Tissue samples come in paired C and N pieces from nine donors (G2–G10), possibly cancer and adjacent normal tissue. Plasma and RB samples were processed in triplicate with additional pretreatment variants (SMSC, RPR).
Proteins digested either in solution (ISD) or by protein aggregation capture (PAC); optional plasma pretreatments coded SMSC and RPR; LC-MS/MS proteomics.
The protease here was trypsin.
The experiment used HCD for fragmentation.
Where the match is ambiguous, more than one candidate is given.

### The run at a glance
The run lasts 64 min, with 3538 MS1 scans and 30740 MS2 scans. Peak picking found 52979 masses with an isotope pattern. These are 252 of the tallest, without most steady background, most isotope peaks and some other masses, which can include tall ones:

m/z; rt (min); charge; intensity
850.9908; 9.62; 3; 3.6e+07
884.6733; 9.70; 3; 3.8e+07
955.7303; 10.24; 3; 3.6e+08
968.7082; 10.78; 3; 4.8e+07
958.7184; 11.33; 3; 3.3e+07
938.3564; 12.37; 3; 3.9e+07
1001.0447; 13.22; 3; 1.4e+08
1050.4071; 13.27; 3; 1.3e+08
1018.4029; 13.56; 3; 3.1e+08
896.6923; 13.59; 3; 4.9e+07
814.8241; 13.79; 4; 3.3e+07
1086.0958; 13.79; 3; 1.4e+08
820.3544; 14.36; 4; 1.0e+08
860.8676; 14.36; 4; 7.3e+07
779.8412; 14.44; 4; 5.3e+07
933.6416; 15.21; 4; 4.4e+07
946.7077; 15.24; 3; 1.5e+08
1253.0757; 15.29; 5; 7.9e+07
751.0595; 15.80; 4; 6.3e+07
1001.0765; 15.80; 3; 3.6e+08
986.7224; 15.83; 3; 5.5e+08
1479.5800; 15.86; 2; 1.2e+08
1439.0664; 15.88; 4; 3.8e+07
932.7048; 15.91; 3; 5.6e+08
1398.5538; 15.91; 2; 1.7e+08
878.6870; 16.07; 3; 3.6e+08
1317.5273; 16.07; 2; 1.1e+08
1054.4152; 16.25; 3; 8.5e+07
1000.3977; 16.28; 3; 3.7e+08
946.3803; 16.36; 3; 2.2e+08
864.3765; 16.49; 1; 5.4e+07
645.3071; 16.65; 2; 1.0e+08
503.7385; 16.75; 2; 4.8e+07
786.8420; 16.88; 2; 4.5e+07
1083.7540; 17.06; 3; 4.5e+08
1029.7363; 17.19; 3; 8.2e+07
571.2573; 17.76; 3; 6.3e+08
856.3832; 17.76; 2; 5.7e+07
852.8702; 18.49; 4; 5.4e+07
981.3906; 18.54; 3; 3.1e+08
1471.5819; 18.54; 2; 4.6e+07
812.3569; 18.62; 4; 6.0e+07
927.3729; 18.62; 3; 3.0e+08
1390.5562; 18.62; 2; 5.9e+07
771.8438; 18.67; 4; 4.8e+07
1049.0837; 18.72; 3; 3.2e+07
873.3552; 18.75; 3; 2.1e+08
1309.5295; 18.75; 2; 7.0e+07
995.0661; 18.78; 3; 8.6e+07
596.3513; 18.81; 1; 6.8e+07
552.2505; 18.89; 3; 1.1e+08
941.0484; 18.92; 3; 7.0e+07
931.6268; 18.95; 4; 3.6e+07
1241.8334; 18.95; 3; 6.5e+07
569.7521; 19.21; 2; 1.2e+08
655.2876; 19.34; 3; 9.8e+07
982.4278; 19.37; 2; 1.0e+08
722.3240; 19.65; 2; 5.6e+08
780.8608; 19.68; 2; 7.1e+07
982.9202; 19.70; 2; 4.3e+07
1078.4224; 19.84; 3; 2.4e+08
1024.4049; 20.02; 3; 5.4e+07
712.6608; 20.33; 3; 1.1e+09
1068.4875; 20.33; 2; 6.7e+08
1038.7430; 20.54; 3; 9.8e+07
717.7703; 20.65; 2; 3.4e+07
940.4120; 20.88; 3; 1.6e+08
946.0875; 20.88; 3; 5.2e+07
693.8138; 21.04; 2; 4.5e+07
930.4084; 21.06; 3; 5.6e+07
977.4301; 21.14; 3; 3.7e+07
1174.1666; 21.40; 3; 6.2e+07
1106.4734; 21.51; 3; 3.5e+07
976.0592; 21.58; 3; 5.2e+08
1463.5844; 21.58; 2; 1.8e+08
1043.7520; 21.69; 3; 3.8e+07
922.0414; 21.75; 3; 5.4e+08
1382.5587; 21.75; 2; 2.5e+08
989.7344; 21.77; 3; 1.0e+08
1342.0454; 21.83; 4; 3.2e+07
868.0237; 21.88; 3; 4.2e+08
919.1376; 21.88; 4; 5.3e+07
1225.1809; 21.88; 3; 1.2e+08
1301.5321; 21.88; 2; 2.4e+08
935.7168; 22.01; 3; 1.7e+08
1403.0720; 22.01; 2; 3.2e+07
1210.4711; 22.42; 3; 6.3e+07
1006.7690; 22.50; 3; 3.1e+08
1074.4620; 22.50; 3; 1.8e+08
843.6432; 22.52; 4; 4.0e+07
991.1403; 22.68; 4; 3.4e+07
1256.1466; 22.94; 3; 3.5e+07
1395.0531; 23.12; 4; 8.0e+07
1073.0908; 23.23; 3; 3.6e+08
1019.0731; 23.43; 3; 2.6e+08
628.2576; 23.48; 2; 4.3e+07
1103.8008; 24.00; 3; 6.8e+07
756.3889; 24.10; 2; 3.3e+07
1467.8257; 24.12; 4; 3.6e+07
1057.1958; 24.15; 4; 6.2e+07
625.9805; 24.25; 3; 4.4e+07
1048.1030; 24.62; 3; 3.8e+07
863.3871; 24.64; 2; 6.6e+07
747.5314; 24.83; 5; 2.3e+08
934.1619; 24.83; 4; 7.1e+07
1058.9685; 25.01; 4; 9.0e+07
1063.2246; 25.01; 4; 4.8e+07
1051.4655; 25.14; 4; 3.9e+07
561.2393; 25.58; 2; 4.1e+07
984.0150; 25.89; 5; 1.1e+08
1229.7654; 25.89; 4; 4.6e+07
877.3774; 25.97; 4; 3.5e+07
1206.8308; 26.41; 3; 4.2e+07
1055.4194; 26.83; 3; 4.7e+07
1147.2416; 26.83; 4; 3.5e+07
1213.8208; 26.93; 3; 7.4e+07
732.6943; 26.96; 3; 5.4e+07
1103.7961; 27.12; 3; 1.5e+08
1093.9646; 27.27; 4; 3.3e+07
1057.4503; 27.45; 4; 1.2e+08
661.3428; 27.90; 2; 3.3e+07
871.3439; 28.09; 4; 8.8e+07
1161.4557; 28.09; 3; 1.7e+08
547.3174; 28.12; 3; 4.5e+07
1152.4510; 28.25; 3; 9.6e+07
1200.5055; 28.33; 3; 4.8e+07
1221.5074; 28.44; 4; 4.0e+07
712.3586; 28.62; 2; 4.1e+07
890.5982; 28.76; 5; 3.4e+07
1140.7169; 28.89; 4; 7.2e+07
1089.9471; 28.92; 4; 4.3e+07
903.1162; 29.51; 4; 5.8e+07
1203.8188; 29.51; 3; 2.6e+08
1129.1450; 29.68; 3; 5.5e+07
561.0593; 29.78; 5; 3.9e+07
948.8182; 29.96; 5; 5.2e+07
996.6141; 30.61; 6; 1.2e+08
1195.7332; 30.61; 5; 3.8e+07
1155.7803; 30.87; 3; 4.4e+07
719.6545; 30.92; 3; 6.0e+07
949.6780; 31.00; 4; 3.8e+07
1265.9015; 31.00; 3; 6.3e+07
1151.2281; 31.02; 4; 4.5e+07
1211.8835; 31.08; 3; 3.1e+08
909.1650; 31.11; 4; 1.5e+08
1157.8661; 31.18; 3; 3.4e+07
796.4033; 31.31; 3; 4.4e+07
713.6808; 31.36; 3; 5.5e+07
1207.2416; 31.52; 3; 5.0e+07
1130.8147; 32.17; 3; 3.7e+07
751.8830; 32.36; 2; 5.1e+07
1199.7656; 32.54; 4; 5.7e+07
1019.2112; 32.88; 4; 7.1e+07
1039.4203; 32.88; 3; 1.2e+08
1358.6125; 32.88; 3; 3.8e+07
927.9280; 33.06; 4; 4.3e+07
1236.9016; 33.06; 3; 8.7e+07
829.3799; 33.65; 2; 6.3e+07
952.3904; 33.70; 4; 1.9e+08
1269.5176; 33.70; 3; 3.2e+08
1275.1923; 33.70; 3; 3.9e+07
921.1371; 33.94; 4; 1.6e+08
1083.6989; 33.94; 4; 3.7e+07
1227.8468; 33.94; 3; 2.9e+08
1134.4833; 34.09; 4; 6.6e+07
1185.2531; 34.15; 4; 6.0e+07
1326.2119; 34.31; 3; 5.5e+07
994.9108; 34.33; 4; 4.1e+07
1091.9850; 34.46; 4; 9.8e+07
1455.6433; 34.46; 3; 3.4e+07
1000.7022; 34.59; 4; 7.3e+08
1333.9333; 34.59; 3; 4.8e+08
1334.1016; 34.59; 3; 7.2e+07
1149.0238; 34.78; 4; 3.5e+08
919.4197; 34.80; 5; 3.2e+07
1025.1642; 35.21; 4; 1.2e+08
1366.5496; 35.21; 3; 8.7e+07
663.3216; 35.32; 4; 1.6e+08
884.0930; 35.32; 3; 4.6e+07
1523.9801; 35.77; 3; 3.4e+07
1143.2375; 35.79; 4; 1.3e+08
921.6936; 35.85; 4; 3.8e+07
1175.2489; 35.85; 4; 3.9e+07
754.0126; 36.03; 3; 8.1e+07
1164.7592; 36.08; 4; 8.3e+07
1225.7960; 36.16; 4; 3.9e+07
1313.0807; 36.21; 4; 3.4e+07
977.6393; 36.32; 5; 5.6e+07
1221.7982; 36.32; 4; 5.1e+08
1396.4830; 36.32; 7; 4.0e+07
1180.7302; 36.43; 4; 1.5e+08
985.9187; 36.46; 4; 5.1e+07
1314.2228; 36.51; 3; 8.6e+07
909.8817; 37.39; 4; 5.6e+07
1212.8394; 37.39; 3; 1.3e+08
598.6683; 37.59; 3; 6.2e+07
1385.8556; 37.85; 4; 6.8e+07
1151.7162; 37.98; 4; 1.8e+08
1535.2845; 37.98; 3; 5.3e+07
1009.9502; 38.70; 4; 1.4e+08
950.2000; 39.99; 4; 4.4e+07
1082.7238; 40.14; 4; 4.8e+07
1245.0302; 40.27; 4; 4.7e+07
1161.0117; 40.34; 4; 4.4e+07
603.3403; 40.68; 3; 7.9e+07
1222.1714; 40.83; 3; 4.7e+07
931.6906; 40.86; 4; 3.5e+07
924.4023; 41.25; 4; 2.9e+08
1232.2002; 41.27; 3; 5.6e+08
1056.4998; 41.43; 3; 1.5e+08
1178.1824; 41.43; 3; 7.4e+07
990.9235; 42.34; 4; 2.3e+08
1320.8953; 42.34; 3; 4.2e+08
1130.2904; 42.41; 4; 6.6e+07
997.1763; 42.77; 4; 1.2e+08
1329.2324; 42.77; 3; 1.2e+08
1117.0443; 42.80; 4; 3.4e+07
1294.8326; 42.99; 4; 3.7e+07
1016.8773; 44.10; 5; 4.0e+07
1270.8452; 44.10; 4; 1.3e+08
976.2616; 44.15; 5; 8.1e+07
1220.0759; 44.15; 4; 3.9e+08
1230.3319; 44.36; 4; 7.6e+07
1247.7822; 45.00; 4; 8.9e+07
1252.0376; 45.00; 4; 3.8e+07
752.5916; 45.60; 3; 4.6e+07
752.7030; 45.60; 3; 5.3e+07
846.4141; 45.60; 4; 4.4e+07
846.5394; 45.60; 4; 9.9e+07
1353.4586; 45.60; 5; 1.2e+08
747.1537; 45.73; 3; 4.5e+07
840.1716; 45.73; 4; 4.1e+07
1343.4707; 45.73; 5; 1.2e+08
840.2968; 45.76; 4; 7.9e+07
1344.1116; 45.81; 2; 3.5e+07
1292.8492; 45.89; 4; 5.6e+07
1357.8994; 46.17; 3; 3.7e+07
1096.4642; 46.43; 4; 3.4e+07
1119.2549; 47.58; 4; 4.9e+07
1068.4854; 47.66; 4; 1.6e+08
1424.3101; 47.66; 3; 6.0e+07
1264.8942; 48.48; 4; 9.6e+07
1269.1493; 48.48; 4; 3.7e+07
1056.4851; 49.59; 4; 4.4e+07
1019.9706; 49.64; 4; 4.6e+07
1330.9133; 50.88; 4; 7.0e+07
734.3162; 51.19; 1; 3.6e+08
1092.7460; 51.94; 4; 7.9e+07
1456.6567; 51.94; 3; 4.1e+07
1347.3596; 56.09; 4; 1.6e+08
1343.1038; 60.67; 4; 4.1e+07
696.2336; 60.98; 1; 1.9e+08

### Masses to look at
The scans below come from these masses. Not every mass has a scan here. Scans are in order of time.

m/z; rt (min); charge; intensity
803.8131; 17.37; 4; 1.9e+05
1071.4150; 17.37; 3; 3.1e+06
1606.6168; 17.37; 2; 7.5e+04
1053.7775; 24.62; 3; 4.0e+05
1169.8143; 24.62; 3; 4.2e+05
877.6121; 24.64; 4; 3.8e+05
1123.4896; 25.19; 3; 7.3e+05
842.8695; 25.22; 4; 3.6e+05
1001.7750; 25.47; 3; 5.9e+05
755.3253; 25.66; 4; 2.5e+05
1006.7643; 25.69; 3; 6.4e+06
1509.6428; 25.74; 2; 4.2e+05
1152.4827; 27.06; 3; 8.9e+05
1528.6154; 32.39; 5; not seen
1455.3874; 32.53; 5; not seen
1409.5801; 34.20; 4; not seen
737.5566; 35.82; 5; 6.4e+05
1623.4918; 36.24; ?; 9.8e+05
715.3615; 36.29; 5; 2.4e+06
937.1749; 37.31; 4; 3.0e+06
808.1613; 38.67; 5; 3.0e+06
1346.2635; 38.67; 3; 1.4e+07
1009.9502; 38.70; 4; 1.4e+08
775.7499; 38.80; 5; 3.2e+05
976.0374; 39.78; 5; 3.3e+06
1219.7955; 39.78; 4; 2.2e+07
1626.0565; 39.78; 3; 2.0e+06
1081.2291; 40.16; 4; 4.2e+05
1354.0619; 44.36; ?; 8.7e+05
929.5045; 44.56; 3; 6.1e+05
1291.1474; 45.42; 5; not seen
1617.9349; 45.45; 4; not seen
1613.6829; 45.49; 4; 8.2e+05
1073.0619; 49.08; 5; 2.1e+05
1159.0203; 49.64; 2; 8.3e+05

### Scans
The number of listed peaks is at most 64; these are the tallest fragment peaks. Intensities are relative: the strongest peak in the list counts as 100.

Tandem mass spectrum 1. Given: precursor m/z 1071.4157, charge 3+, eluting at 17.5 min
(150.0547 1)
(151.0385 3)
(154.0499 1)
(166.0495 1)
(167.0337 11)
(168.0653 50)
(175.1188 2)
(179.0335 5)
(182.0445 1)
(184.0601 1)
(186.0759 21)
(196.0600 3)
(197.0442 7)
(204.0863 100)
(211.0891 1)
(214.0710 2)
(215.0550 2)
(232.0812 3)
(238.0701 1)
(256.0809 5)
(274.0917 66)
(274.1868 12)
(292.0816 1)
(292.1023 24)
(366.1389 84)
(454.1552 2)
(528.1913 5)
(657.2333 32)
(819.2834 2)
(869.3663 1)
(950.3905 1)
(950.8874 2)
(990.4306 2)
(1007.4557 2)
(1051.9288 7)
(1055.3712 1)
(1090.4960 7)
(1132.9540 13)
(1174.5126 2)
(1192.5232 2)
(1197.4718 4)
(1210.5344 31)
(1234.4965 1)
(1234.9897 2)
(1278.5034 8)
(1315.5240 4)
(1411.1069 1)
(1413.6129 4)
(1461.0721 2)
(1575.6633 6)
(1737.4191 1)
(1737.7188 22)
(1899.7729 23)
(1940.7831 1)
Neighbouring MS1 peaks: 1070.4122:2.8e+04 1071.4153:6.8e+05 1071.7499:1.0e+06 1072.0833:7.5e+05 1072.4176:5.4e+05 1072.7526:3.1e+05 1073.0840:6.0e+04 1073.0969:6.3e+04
Fragment matches: {"175.1188": "y1", "274.1868": "y2", "168.0653": "oxonium HexNAc-2H2O", "186.0759": "oxonium HexNAc-H2O", "204.0863": "oxonium HexNAc", "274.0917": "oxonium NeuAc-H2O", "292.1023": "oxonium NeuAc", "366.1389": "oxonium HexHexNAc", "528.1913": "oxonium Hex2HexNAc", "657.2333": "oxonium HexHexNAcNeuAc", "869.3663": "Y4(2+)", "950.3905": "Y5(2+)", "1007.4557": "Y0", "1210.5344": "Y1", "1413.6129": "Y2", "1575.6633": "Y3", "1737.7188": "Y4", "1899.7729": "Y5", "950.8874": "Y5(2+) 13C"}
Peptide: GIC(cam)N(HexNAc4Hex5NeuAc2)SSDVR (prob. 0.90)

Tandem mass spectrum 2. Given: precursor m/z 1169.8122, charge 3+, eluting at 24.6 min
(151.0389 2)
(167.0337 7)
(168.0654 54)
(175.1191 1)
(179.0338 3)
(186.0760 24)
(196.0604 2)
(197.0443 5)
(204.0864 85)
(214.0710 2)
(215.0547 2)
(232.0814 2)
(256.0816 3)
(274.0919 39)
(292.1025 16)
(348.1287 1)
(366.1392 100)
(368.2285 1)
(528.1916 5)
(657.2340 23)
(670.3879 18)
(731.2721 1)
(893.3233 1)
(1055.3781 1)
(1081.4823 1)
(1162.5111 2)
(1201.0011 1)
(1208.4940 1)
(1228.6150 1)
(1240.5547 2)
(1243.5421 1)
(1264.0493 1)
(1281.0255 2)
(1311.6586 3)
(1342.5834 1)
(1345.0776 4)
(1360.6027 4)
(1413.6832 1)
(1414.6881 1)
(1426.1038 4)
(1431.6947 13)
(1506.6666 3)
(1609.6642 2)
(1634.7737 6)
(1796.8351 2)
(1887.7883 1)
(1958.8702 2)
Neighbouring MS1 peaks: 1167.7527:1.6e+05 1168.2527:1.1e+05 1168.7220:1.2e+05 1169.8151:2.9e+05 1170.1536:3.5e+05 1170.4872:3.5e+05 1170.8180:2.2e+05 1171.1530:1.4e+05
Fragment matches: {"175.1191": "y1", "670.3879": "y6", "368.2285": "y3-NH3", "168.0654": "oxonium HexNAc-2H2O", "186.0760": "oxonium HexNAc-H2O", "204.0864": "oxonium HexNAc", "274.0919": "oxonium NeuAc-H2O", "292.1025": "oxonium NeuAc", "366.1392": "oxonium HexHexNAc", "528.1916": "oxonium Hex2HexNAc", "657.2340": "oxonium HexHexNAcNeuAc", "1228.6150": "Y0", "1431.6947": "Y1", "1634.7737": "Y2", "1796.8351": "Y3", "1958.8702": "Y4"}
Peptide: EN(HexNAc5Hex6NeuAc1)ISDPTSPLR (prob. 0.90)

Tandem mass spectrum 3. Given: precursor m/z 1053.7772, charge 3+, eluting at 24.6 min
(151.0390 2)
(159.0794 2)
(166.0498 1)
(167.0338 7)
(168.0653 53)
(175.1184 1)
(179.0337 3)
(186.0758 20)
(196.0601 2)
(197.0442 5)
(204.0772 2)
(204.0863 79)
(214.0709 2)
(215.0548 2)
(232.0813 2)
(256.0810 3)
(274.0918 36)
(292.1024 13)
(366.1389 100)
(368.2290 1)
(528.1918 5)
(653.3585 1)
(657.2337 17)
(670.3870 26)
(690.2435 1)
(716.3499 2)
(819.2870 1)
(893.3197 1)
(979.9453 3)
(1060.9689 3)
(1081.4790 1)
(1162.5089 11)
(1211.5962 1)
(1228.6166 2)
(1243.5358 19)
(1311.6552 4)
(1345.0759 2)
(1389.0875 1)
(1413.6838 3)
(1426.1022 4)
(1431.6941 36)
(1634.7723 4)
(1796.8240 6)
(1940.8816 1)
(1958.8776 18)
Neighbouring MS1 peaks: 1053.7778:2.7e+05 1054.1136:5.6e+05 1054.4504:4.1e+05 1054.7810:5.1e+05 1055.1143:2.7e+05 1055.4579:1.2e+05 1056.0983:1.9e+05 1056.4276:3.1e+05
Fragment matches: {"175.1184": "y1", "670.3870": "y6", "368.2290": "y3-NH3", "653.3585": "y6-NH3", "168.0653": "oxonium HexNAc-2H2O", "186.0758": "oxonium HexNAc-H2O", "204.0863": "oxonium HexNAc", "366.1389": "oxonium HexHexNAc", "528.1918": "oxonium Hex2HexNAc", "716.3499": "Y1(2+)", "979.9453": "Y4(2+)", "1060.9689": "Y5(2+)", "1228.6166": "Y0", "1431.6941": "Y1", "1634.7723": "Y2", "1796.8240": "Y3", "1958.8776": "Y4"}
Peptide: ENISDPTSPLR carrying about 1931 Da of N-glycan of unsettled composition (prob. 0.90)

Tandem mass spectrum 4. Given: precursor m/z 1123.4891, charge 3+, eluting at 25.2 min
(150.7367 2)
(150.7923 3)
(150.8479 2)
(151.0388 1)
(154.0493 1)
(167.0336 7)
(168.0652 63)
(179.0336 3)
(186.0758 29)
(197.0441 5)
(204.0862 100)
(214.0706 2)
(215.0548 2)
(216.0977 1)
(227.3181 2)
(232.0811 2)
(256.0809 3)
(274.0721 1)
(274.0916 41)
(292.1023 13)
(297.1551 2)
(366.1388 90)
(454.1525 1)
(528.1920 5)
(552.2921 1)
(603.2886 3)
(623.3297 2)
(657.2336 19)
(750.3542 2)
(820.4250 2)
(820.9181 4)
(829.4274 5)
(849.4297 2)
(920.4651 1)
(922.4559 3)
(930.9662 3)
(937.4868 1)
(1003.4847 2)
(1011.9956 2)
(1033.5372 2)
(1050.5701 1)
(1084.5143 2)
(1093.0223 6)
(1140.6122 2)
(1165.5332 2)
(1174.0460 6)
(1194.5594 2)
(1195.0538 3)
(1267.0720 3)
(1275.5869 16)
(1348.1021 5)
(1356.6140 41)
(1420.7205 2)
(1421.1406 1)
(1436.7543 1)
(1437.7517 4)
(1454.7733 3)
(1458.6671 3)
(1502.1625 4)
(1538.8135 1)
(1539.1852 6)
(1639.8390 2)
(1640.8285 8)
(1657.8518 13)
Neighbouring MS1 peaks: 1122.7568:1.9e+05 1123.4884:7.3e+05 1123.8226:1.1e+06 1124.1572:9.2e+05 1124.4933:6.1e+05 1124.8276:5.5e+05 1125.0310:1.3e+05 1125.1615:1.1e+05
Fragment matches: {"1140.6122": "y11", "216.0977": "b2", "937.4868": "b9", "1050.5701": "b10", "297.1551": "b3-H2O", "603.2886": "b6-NH3", "750.3542": "b7-NH3", "849.4297": "b8-NH3", "920.4651": "b9-NH3", "1033.5372": "b10-NH3", "168.0652": "oxonium HexNAc-2H2O", "186.0758": "oxonium HexNAc-H2O", "204.0862": "oxonium HexNAc", "274.0916": "oxonium NeuAc-H2O", "292.1023": "oxonium NeuAc", "366.1388": "oxonium HexHexNAc", "528.1920": "oxonium Hex2HexNAc", "657.2336": "oxonium HexHexNAcNeuAc", "829.4274": "Y1(2+)", "930.9662": "Y2(2+)", "1011.9956": "Y3(2+)", "1093.0223": "Y4(2+)", "1174.0460": "Y5(2+)", "1454.7733": "Y0", "1657.8518": "Y1", "552.2921": "PAHFV internal", "623.3297": "PAHFVA internal"}
Peptide: QSVPAHFVALN(HexNAc4Hex5NeuAc1)GSK (prob. 0.90)

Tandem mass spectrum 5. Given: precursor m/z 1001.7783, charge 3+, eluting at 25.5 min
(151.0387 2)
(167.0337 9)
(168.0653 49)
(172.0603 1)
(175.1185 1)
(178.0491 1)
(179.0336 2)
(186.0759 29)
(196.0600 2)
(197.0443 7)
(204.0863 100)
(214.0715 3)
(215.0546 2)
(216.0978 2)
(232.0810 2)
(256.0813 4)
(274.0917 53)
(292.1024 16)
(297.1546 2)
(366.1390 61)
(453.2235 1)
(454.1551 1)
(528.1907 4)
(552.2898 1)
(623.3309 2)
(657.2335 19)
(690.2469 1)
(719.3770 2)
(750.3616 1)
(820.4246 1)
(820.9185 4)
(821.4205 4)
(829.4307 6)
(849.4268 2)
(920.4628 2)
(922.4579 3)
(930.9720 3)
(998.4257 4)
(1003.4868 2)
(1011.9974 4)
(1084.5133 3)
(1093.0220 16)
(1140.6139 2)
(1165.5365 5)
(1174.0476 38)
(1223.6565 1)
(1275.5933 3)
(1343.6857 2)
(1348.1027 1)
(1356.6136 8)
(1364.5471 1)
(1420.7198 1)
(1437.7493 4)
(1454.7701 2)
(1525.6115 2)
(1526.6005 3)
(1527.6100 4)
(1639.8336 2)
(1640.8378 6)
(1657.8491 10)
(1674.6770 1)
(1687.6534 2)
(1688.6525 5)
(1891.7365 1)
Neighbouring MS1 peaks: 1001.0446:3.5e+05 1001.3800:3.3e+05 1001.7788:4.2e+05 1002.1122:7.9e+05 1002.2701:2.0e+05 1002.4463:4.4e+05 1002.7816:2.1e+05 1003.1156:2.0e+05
Fragment matches: nothing assigned
Peptide: no peptide assigned

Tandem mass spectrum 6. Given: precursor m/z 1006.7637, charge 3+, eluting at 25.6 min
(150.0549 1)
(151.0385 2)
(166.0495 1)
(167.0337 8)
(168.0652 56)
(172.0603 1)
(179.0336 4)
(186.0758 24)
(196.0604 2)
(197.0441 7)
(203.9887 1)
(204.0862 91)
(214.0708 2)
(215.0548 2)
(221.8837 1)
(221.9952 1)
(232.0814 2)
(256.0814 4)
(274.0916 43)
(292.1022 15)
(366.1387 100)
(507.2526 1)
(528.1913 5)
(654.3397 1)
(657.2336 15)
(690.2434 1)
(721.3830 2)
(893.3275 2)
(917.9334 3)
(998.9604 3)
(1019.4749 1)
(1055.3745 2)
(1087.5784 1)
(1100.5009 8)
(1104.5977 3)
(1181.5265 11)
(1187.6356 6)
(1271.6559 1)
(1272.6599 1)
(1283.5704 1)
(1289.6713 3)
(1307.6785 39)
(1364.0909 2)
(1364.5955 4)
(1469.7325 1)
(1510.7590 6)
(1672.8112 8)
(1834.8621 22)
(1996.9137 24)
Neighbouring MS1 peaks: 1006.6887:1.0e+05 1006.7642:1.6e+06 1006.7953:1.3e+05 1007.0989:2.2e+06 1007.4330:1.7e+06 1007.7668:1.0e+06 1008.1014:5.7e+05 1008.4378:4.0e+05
Fragment matches: {"507.2526": "y5", "721.3830": "y7", "168.0652": "oxonium HexNAc-2H2O", "186.0758": "oxonium HexNAc-H2O", "204.0862": "oxonium HexNAc", "274.0916": "oxonium NeuAc-H2O", "292.1022": "oxonium NeuAc", "366.1387": "oxonium HexHexNAc", "528.1913": "oxonium Hex2HexNAc", "654.3397": "Y1(2+)", "657.2336": "oxonium HexHexNAcNeuAc", "917.9334": "Y4(2+)", "998.9604": "Y5(2+)", "1104.5977": "Y0", "1307.6785": "Y1", "1510.7590": "Y2", "1672.8112": "Y3", "1834.8621": "Y4", "1996.9137": "Y5"}
Peptide: GLN(HexNAc4Hex5NeuAc1)VTLSSTGR (prob. 0.90)

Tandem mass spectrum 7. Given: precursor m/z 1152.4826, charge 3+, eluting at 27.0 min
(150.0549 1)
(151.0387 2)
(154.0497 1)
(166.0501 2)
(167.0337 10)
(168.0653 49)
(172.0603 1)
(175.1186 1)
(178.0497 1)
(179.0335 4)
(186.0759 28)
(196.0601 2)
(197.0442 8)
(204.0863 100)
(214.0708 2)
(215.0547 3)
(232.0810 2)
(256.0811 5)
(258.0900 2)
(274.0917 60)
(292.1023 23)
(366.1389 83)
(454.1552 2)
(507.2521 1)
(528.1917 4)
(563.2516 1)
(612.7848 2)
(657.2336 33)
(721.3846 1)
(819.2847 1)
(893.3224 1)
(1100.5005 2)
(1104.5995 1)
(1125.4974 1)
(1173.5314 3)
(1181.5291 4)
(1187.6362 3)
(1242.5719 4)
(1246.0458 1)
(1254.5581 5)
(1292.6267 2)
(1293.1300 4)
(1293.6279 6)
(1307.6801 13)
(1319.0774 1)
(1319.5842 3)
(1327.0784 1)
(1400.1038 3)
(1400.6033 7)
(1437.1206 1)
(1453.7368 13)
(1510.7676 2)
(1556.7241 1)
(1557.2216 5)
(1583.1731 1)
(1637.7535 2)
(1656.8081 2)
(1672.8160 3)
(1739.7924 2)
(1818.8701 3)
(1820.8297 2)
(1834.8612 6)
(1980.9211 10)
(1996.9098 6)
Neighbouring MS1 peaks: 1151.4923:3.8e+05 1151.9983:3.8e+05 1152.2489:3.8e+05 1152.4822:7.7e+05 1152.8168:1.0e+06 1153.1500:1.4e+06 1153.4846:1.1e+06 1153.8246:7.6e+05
Fragment matches: {"175.1186": "y1", "507.2521": "y5", "721.3846": "y7", "168.0653": "oxonium HexNAc-2H2O", "186.0759": "oxonium HexNAc-H2O", "204.0863": "oxonium HexNAc", "274.0917": "oxonium NeuAc-H2O", "292.1023": "oxonium NeuAc", "366.1389": "oxonium HexHexNAc", "528.1917": "oxonium Hex2HexNAc", "657.2336": "oxonium HexHexNAcNeuAc", "1104.5995": "Y0", "1307.6801": "Y1", "1453.7368": "Y1+Fuc", "1510.7676": "Y2", "1656.8081": "Y2+Fuc", "1672.8160": "Y3", "1834.8612": "Y4", "1996.9098": "Y5"}
Peptide: GLN(HexNAc4Hex5Fuc1NeuAc2)VTLSSTGR (prob. 0.90)

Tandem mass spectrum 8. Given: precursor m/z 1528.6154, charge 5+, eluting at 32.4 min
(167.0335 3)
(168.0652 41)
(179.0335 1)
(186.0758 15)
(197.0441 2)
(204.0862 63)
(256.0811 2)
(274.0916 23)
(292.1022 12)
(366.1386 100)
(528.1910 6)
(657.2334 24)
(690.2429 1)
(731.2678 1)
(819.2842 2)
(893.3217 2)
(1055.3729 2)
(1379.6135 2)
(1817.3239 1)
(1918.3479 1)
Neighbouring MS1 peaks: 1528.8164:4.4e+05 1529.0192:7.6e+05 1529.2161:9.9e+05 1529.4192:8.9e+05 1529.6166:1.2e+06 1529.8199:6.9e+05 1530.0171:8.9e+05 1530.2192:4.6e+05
Fragment matches: nothing assigned
Peptide: unassigned

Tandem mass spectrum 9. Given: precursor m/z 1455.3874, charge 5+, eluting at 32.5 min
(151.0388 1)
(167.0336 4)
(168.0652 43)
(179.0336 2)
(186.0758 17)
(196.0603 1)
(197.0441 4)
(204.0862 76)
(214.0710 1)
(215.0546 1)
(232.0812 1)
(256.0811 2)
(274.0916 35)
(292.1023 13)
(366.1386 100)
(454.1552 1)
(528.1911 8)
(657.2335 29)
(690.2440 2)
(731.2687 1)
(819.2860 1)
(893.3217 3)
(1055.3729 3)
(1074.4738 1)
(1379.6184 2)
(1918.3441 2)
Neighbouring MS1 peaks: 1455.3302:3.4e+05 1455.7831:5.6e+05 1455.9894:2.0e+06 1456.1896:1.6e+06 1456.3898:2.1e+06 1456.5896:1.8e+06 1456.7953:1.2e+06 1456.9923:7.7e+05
Fragment matches: nothing assigned
Peptide: none found

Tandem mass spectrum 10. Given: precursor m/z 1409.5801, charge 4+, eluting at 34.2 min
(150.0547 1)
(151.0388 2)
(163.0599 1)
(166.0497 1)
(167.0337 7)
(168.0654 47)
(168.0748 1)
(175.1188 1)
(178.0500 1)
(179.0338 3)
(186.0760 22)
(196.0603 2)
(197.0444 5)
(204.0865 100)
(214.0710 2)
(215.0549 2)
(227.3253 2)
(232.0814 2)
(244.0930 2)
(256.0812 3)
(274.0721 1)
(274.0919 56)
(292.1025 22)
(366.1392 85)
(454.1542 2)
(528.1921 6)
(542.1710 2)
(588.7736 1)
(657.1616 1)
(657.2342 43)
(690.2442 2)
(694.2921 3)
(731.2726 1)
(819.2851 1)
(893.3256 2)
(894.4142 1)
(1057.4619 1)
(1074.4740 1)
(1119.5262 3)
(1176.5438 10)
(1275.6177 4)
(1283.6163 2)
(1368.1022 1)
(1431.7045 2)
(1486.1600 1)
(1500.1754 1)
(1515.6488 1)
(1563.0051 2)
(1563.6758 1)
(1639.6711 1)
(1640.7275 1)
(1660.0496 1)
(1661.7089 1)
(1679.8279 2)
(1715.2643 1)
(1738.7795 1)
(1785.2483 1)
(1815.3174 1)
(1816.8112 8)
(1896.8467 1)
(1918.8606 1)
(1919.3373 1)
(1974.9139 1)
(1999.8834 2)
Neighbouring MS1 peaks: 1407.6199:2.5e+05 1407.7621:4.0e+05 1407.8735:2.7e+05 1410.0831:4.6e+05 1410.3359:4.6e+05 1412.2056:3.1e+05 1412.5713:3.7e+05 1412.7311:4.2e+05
Fragment matches: {"175.1188": "y1", "694.2921": "y6", "894.4142": "y8", "1119.5262": "y10", "1176.5438": "y11", "588.7736": "y11(2+)", "1275.6177": "y12", "1431.7045": "y14", "244.0930": "b2", "1074.4740": "b9", "1057.4619": "b9-NH3", "168.0654": "oxonium HexNAc-2H2O", "186.0760": "oxonium HexNAc-H2O", "204.0865": "oxonium HexNAc", "274.0919": "oxonium NeuAc-H2O", "292.1025": "oxonium NeuAc", "366.1392": "oxonium HexHexNAc", "528.1921": "oxonium Hex2HexNAc", "657.2342": "oxonium HexHexNAcNeuAc", "1715.2643": "Y0(2+)", "1816.8112": "Y1(2+)"}
Peptide: DQYVEPEN(HexNAc4Hex5NeuAc2)VTIQC(cam)DSGYGVVGPQSITC(cam)SGNR via the M+1 peak (prob. 0.90)

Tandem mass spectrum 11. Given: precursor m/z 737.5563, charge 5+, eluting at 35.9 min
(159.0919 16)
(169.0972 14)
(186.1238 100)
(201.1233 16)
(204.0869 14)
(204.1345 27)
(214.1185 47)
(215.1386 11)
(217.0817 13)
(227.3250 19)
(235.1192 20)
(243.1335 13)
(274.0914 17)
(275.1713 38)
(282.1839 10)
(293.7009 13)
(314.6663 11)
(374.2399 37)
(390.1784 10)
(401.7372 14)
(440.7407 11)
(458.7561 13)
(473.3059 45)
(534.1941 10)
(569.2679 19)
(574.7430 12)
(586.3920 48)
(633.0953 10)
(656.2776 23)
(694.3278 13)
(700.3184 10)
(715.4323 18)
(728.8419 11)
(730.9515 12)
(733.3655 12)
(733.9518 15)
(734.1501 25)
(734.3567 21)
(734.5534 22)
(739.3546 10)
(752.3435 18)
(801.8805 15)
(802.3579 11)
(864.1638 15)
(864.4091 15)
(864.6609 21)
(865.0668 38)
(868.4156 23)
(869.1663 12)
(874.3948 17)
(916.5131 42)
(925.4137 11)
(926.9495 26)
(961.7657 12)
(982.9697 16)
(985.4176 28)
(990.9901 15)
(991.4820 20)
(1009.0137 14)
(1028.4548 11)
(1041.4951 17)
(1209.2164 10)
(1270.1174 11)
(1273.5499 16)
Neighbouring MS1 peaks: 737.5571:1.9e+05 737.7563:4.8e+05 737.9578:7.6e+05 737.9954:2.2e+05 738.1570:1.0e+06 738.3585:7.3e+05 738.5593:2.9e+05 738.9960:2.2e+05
Fragment matches: {"204.1345": "y2", "275.1713": "y3", "374.2399": "y4", "473.3059": "y5", "586.3920": "y6", "293.7009": "y6(2+)", "715.4323": "y7", "401.7372": "y8(2+)", "916.5131": "y10", "458.7561": "y10(2+)", "926.9495": "y17(2+)", "990.9901": "y18(2+)", "1041.4951": "y19(2+)", "214.1185": "b2", "752.3435": "b13(2+)", "801.8805": "b14(2+)", "874.3948": "b22(3+)", "186.1238": "a2", "733.9518": "precursor-H2O(5+)", "734.1501": "precursor-NH3(5+)", "201.1233": "VT internal", "215.1386": "EI-CO internal", "217.0817": "TD internal", "235.1192": "PH internal", "243.1335": "EI internal", "390.1784": "QFN internal", "734.3567": "precursor-NH3(5+) 13C", "734.5534": "precursor-NH3(5+) 13C2"}
Peptide: NVQFNYPHTSVTDVTQNNFHNYFGGSEIVVAGK (prob. 0.90)

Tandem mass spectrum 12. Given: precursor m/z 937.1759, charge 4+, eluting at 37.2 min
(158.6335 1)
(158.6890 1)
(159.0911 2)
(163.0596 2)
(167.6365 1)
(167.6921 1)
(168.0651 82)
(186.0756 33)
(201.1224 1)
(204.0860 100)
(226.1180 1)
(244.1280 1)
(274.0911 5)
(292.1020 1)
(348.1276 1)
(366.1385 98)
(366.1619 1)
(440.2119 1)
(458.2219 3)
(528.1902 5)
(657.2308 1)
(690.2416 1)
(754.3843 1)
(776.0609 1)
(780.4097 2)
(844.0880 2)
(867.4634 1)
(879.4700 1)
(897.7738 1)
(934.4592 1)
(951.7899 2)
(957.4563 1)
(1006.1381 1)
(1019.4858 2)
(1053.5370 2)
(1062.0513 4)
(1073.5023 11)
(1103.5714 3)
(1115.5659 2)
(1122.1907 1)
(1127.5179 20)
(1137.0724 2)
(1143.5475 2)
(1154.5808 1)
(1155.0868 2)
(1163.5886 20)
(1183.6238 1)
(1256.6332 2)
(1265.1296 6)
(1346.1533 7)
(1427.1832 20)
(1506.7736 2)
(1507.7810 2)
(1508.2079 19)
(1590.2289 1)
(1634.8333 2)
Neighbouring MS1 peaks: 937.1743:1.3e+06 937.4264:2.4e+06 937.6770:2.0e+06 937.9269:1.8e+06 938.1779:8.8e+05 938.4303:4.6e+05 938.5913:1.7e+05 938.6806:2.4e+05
Fragment matches: {"754.3843": "y6", "867.4634": "y7", "458.2219": "b4", "1143.5475": "b10", "1256.6332": "b11", "1506.7736": "b13", "1634.8333": "b14", "244.1280": "y2-NH3", "440.2119": "b4-H2O", "168.0651": "oxonium HexNAc-2H2O", "186.0756": "oxonium HexNAc-H2O", "204.0860": "oxonium HexNAc", "366.1385": "oxonium HexHexNAc", "528.1902": "oxonium Hex2HexNAc", "776.0609": "Y1(3+)", "897.7738": "Y3(3+)", "951.7899": "Y4(3+)", "1062.0513": "Y0(2+)", "1163.5886": "Y1(2+)", "1265.1296": "Y2(2+)", "1346.1533": "Y3(2+)", "1427.1832": "Y4(2+)", "1508.2079": "Y5(2+)", "201.1224": "SL internal", "1507.7810": "b13 13C"}
Peptide: VDKDLQSLEDILHQVENK plus an N-glycan near 1623 Da; its composition is open (prob. 0.90)

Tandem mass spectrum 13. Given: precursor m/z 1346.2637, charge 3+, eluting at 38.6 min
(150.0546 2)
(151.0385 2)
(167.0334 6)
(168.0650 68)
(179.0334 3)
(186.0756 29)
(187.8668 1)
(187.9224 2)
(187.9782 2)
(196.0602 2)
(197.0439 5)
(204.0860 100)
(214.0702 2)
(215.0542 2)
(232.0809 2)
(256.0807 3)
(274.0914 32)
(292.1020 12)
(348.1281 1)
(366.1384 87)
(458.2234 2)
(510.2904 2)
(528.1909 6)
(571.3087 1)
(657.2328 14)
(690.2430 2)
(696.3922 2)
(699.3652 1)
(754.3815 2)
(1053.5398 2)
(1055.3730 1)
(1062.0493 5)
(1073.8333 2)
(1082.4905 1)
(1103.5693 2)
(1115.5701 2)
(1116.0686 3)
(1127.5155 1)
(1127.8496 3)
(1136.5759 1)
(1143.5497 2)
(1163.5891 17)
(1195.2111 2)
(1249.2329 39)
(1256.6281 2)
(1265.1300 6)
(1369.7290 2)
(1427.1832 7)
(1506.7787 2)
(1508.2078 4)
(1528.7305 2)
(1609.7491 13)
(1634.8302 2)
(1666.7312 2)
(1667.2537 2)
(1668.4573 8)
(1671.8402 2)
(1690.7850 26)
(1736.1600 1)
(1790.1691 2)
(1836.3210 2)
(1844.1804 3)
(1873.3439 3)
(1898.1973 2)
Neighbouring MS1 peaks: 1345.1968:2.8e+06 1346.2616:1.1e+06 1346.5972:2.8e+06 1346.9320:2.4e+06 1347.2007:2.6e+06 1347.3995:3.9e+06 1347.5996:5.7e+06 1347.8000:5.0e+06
Fragment matches: {"754.3815": "y6", "458.2234": "b4", "571.3087": "b5", "699.3652": "b6", "1143.5497": "b10", "1256.6281": "b11", "1369.7290": "b12", "1506.7787": "b13", "1634.8302": "b14", "168.0650": "oxonium HexNAc-2H2O", "186.0756": "oxonium HexNAc-H2O", "204.0860": "oxonium HexNAc", "274.0914": "oxonium NeuAc-H2O", "292.1020": "oxonium NeuAc", "366.1384": "oxonium HexHexNAc", "528.1909": "oxonium Hex2HexNAc", "657.2328": "oxonium HexHexNAcNeuAc", "1062.0493": "Y0(2+)", "1163.5891": "Y1(2+)", "1265.1300": "Y2(2+)", "1427.1832": "Y4(2+)", "1508.2078": "Y5(2+)"}
Peptide: VDKDLQSLEDILHQVEN(HexNAc4Hex5NeuAc1)K (prob. 0.90)

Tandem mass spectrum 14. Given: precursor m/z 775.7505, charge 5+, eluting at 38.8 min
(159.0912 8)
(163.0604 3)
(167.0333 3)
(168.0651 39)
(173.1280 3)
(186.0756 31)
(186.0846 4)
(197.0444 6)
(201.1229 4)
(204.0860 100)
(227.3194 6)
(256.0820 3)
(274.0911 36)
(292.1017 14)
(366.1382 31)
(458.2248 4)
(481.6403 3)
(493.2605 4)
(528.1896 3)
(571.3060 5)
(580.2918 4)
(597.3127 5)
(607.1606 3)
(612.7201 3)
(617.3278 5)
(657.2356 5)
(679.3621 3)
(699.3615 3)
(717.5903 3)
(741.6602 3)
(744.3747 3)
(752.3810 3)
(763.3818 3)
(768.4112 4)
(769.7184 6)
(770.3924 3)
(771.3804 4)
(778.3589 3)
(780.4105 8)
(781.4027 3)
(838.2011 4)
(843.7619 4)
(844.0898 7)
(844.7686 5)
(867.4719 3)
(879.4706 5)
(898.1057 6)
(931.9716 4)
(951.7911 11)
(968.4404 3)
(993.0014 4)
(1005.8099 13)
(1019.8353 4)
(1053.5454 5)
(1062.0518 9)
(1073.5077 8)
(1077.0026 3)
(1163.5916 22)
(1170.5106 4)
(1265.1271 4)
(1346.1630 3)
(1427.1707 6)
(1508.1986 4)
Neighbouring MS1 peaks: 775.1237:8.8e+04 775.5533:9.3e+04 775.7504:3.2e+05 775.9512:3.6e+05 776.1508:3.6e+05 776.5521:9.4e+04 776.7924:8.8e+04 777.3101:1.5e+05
Fragment matches: {"617.3278": "y5", "867.4719": "y7", "458.2248": "b4", "571.3060": "b5", "699.3615": "b6", "931.9716": "b16(2+)", "168.0651": "oxonium HexNAc-2H2O", "186.0756": "oxonium HexNAc-H2O", "204.0860": "oxonium HexNAc", "274.0911": "oxonium NeuAc-H2O", "292.1017": "oxonium NeuAc", "366.1382": "oxonium HexHexNAc", "528.1896": "oxonium Hex2HexNAc", "657.2356": "oxonium HexHexNAcNeuAc", "843.7619": "Y2(3+)", "951.7911": "Y4(3+)", "1005.8099": "Y5(3+)", "1062.0518": "Y0(2+)", "1163.5916": "Y1(2+)", "1265.1271": "Y2(2+)", "1346.1630": "Y3(2+)", "1427.1707": "Y4(2+)", "1508.1986": "Y5(2+)", "173.1280": "SL-CO internal", "201.1229": "SL internal", "844.0898": "Y2(3+) 13C"}
Peptide: VDKDLQSLEDILHQVEN(HexNAc4Hex4NeuAc1)K (prob. 0.90)

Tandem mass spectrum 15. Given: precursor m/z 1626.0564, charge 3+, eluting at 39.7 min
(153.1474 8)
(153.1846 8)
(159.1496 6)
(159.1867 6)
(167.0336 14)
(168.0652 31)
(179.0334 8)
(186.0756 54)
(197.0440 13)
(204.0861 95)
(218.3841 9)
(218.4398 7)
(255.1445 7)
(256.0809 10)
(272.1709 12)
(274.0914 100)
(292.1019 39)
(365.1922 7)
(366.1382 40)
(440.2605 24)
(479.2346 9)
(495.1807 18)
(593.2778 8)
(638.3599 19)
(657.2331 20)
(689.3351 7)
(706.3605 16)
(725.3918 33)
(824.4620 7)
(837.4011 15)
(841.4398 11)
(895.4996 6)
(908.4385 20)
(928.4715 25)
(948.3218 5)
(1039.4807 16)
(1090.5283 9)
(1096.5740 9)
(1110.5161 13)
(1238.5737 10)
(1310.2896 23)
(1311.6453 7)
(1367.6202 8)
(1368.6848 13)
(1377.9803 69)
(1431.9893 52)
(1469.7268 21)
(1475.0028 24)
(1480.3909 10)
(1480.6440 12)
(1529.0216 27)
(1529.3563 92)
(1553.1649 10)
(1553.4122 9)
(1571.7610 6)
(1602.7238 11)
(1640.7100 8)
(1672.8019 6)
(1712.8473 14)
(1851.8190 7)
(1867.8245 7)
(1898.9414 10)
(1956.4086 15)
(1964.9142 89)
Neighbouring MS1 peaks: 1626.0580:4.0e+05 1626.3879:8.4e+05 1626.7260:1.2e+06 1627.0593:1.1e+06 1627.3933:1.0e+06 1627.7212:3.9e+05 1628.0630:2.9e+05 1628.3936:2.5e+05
Fragment matches: {"272.1709": "y2", "440.2605": "y4", "638.3599": "y6", "725.3918": "y7", "824.4620": "y8", "895.4996": "y9", "1096.5740": "y11", "1368.6848": "y14", "1469.7268": "y15", "1712.8473": "y18", "1898.9414": "y19", "365.1922": "b4", "479.2346": "b5", "593.2778": "b6", "706.3605": "b7", "837.4011": "b8", "908.4385": "b9", "1039.4807": "b10", "1110.5161": "b11", "1238.5737": "b12", "1367.6202": "b13", "1640.7100": "b16", "1867.8245": "b18", "1602.7238": "b31(2+)", "255.1445": "y2-NH3", "689.3351": "b7-NH3", "168.0652": "oxonium HexNAc-2H2O", "186.0756": "oxonium HexNAc-H2O", "204.0861": "oxonium HexNAc", "274.0914": "oxonium NeuAc-H2O", "292.1019": "oxonium NeuAc", "366.1382": "oxonium HexHexNAc", "657.2331": "oxonium HexHexNAcNeuAc", "1310.2896": "Y0(3+)", "1377.9803": "Y1(3+)", "1964.9142": "Y0(2+)"}
Peptide: GVAHNNLMAMAQETGDNLYWGSVTGSQSNAVSPTPAPR plus O-linked sugar of composition HexNAc1Hex1NeuAc2 (+947.323 Da), site not determined (prob. 0.90)

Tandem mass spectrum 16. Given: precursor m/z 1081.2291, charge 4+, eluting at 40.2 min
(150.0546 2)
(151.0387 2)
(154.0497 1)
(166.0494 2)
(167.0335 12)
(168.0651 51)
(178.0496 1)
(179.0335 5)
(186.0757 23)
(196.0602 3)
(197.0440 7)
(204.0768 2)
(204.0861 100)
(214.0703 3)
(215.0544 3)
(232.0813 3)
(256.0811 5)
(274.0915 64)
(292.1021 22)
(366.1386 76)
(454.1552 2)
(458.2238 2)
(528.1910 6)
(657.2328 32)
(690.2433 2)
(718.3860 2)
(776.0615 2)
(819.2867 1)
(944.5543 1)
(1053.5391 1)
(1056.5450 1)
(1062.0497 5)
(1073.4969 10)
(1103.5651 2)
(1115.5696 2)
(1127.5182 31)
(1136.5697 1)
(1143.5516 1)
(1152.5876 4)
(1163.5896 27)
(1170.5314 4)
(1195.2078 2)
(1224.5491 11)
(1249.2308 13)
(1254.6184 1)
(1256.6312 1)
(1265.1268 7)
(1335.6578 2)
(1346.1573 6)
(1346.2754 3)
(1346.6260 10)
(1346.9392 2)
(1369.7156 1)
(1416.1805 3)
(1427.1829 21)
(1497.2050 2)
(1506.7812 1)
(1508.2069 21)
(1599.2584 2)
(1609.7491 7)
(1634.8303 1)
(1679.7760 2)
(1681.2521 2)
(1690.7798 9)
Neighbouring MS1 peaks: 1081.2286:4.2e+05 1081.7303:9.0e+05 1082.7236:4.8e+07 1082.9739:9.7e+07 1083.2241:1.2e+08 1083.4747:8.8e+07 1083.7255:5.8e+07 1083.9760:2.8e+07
Fragment matches: {"458.2238": "b4", "1143.5516": "b10", "1256.6312": "b11", "1369.7156": "b12", "1506.7812": "b13", "1634.8303": "b14", "168.0651": "oxonium HexNAc-2H2O", "186.0757": "oxonium HexNAc-H2O", "204.0861": "oxonium HexNAc", "274.0915": "oxonium NeuAc-H2O", "292.1021": "oxonium NeuAc", "366.1386": "oxonium HexHexNAc", "528.1910": "oxonium Hex2HexNAc", "657.2328": "oxonium HexHexNAcNeuAc", "776.0615": "Y1(3+)", "1062.0497": "Y0(2+)", "1163.5896": "Y1(2+)", "1265.1268": "Y2(2+)", "1346.1573": "Y3(2+)", "1427.1829": "Y4(2+)", "1508.2069": "Y5(2+)"}
Peptide: VDKDLQSLEDILHQVEN(HexNAc7Hex3NeuAc1)K (prob. 0.90)

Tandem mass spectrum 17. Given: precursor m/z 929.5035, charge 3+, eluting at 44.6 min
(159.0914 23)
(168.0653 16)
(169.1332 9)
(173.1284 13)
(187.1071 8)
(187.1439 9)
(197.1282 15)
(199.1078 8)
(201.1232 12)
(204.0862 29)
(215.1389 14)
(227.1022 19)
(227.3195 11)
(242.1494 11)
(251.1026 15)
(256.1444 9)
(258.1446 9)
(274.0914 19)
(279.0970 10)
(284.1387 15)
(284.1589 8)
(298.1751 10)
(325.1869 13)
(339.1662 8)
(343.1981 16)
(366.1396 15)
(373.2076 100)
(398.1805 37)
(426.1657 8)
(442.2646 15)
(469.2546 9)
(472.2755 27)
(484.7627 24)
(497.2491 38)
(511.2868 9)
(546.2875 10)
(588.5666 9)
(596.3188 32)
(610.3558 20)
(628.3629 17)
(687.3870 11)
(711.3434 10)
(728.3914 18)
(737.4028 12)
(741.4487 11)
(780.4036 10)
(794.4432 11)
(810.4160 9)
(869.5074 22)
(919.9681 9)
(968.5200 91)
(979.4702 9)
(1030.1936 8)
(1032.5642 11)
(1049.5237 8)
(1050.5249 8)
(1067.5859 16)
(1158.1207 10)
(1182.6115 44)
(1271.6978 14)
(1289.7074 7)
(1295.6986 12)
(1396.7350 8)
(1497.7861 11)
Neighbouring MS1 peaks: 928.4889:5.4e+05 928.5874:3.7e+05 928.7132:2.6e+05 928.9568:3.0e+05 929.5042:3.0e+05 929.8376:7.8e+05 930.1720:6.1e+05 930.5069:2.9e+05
Fragment matches: {"373.2076": "y3", "187.1071": "y3(2+)", "472.2755": "y4", "968.5200": "y8", "484.7627": "y8(2+)", "1067.5859": "y9", "1182.6115": "y10", "1295.6986": "y11", "1396.7350": "y12", "1497.7861": "y13", "215.1389": "b2", "343.1981": "b3", "442.2646": "b4", "628.3629": "b6", "741.4487": "b7", "869.5074": "b8", "1032.5642": "b9", "1289.7074": "b12", "258.1446": "y2-H2O", "197.1282": "b2-H2O", "325.1869": "b3-H2O", "511.2868": "b5-H2O", "610.3558": "b6-H2O", "1271.6978": "b12-H2O", "187.1439": "a2", "173.1284": "SI-CO internal", "199.1078": "PE-CO internal", "201.1232": "SI internal", "227.1022": "PE internal", "242.1494": "LQ internal", "256.1444": "PW-CO internal", "284.1387": "PW internal", "398.1805": "PWN internal", "497.2491": "VPWN internal", "596.3188": "PWNVV internal", "159.0914": "imm. W"}
Peptide: LTQVSVLQYGSITTIDVPWNVVPEK (prob. 0.99)

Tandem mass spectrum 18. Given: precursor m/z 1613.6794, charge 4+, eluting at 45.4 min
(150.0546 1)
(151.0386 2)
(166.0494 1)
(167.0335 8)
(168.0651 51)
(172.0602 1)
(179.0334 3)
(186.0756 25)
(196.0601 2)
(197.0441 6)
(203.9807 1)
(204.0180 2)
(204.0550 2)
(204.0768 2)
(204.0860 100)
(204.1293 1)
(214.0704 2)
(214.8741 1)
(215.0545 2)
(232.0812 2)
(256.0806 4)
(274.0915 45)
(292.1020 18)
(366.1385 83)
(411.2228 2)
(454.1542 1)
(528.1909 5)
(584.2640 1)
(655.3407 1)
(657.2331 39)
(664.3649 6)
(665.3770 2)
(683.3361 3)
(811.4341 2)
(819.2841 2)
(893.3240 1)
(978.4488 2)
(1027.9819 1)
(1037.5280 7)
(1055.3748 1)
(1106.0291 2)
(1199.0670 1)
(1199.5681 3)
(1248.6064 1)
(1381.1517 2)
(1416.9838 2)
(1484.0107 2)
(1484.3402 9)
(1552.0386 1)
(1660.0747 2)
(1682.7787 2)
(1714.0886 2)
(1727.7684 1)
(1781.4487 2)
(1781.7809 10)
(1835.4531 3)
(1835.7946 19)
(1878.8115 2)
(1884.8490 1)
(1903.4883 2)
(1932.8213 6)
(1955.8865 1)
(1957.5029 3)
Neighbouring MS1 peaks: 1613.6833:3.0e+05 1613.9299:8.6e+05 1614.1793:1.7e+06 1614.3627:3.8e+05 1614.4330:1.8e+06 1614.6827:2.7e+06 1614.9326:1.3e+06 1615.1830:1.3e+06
Fragment matches: nothing assigned
Peptide: unidentified

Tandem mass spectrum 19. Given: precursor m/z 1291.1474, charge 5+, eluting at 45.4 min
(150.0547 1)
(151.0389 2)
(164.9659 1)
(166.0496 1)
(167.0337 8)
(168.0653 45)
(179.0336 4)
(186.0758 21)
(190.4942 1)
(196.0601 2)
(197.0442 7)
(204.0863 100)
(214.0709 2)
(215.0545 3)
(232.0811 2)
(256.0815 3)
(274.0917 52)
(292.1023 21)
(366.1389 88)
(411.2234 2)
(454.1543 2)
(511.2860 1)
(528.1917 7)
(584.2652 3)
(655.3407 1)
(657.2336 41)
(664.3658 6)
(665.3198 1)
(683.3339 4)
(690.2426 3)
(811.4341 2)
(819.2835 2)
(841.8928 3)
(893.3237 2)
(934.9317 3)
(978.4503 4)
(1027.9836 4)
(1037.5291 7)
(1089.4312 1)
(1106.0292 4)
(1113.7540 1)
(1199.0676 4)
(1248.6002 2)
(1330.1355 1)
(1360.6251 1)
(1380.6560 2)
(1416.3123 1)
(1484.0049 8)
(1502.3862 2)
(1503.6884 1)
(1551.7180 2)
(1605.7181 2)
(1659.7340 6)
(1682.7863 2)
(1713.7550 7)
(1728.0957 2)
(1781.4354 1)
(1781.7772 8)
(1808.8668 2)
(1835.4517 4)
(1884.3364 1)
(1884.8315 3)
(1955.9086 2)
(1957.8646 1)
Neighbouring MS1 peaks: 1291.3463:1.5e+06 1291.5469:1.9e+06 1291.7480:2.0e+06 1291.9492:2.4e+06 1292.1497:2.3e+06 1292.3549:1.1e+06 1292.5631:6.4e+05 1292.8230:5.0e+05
Fragment matches: {"411.2234": "y3", "664.3658": "y6", "811.4341": "y7", "1037.5291": "y9", "1682.7863": "y15", "841.8928": "y15(2+)", "934.9317": "y16(2+)", "1955.9086": "y17", "978.4503": "y17(2+)", "1027.9836": "y18(2+)", "1106.0292": "y20(2+)", "1199.0676": "y21(2+)", "1248.6002": "y22(2+)", "1330.1355": "y23(2+)", "1380.6560": "y24(2+)", "584.2652": "b7", "683.3339": "b8", "1089.4312": "b11", "1605.7181": "b30(2+)", "665.3198": "b8-H2O", "655.3407": "a8", "168.0653": "oxonium HexNAc-2H2O", "186.0758": "oxonium HexNAc-H2O", "204.0863": "oxonium HexNAc", "274.0917": "oxonium NeuAc-H2O", "292.1023": "oxonium NeuAc", "366.1389": "oxonium HexHexNAc", "528.1917": "oxonium Hex2HexNAc", "657.2336": "oxonium HexHexNAcNeuAc", "1416.3123": "Y0(3+)", "1484.0049": "Y1(3+)", "1659.7340": "Y4(3+)", "1713.7550": "Y5(3+)"}
Peptide: GDSGGPLVC(cam)MDANN(HexNAc4Hex5NeuAc2)VTYVWGVVSWGENC(cam)GKPEFPGVYTK (prob. 0.90)

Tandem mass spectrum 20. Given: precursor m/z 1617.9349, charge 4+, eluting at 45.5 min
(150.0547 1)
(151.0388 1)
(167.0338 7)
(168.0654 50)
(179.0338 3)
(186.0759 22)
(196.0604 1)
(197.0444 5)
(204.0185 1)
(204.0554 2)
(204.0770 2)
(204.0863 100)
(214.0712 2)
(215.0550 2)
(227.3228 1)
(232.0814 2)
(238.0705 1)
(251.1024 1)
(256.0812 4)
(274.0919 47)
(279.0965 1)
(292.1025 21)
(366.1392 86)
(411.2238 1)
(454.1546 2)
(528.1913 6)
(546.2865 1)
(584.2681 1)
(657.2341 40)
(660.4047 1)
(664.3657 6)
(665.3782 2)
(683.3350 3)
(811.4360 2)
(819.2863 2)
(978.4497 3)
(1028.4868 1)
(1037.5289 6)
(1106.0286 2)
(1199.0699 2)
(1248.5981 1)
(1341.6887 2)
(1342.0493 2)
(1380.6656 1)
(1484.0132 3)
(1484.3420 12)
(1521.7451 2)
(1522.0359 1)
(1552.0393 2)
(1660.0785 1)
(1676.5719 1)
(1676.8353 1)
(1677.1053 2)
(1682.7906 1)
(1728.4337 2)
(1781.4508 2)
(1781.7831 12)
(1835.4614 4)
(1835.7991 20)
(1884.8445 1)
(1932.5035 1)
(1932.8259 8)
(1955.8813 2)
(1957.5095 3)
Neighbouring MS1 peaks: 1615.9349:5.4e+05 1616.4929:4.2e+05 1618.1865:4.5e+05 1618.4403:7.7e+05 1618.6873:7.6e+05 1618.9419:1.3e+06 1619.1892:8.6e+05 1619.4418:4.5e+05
Fragment matches: nothing assigned
Peptide: no reliable match

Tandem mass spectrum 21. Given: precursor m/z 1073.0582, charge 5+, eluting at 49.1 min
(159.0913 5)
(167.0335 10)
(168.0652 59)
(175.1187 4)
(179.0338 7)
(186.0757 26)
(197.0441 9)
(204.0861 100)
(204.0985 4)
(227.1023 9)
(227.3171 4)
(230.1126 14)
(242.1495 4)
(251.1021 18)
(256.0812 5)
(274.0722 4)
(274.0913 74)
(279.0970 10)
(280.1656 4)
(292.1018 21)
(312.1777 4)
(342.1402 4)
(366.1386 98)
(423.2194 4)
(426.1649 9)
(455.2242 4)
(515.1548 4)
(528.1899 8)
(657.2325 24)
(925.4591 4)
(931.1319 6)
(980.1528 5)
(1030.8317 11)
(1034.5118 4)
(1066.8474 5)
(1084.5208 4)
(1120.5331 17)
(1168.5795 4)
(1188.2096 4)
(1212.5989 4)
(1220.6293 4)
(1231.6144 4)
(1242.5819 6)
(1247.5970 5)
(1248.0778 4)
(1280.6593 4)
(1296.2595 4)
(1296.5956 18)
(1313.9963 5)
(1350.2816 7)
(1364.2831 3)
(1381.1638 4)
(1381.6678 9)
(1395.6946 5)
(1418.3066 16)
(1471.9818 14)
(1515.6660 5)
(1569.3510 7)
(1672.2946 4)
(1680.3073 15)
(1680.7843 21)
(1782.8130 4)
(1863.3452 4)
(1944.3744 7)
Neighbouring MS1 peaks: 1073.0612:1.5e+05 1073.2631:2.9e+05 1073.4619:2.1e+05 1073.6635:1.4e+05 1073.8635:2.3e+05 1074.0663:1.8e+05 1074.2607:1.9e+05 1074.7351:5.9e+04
Fragment matches: nothing assigned
Peptide: unassigned

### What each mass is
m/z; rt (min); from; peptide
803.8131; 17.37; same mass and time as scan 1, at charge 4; GIC(cam)N(HexNAc4Hex5NeuAc2)SSDVR
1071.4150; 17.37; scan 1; GIC(cam)N(HexNAc4Hex5NeuAc2)SSDVR
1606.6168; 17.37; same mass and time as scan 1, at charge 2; GIC(cam)N(HexNAc4Hex5NeuAc2)SSDVR
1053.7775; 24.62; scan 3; ENISDPTSPLR with an N-glycan of about 1931 Da, composition not settled
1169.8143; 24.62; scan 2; EN(HexNAc5Hex6NeuAc1)ISDPTSPLR
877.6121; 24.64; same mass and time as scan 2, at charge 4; EN(HexNAc5Hex6NeuAc1)ISDPTSPLR
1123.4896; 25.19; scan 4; QSVPAHFVALN(HexNAc4Hex5NeuAc1)GSK
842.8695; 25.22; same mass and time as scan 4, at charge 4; QSVPAHFVALN(HexNAc4Hex5NeuAc1)GSK
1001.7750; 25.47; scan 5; unknown
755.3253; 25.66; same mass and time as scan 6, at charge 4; GLN(HexNAc4Hex5NeuAc1)VTLSSTGR
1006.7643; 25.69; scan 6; GLN(HexNAc4Hex5NeuAc1)VTLSSTGR
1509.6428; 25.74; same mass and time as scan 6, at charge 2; GLN(HexNAc4Hex5NeuAc1)VTLSSTGR
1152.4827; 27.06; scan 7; GLN(HexNAc4Hex5Fuc1NeuAc2)VTLSSTGR
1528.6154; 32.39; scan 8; unknown
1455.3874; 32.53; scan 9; unknown
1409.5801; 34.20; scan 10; DQYVEPEN(HexNAc4Hex5NeuAc2)VTIQC(cam)DSGYGVVGPQSITC(cam)SGNR via the M+1 peak
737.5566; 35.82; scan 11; NVQFNYPHTSVTDVTQNNFHNYFGGSEIVVAGK
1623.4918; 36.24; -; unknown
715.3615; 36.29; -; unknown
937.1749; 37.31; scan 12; VDKDLQSLEDILHQVENK with an N-glycan of about 1623 Da, composition not settled
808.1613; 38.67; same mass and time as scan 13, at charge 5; VDKDLQSLEDILHQVEN(HexNAc4Hex5NeuAc1)K
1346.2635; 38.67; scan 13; VDKDLQSLEDILHQVEN(HexNAc4Hex5NeuAc1)K
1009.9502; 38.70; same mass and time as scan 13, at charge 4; VDKDLQSLEDILHQVEN(HexNAc4Hex5NeuAc1)K
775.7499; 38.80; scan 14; VDKDLQSLEDILHQVEN(HexNAc4Hex4NeuAc1)K
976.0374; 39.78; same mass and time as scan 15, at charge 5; GVAHNNLMAMAQETGDNLYWGSVTGSQSNAVSPTPAPR, carrying O-linked sugar of composition HexNAc1Hex1NeuAc2 (+947.323 Da) at an undetermined site
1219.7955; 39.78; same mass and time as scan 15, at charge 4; GVAHNNLMAMAQETGDNLYWGSVTGSQSNAVSPTPAPR, carrying O-linked sugar of composition HexNAc1Hex1NeuAc2 (+947.323 Da) at an undetermined site
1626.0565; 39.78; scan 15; GVAHNNLMAMAQETGDNLYWGSVTGSQSNAVSPTPAPR with O-linked sugar of composition HexNAc1Hex1NeuAc2 (+947.323 Da) (unlocalised)
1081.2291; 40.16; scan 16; VDKDLQSLEDILHQVEN(HexNAc7Hex3NeuAc1)K
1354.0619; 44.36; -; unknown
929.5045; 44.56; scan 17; LTQVSVLQYGSITTIDVPWNVVPEK
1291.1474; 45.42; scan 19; GDSGGPLVC(cam)MDANN(HexNAc4Hex5NeuAc2)VTYVWGVVSWGENC(cam)GKPEFPGVYTK
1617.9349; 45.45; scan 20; unknown
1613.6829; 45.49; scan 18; unknown
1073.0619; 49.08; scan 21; unknown
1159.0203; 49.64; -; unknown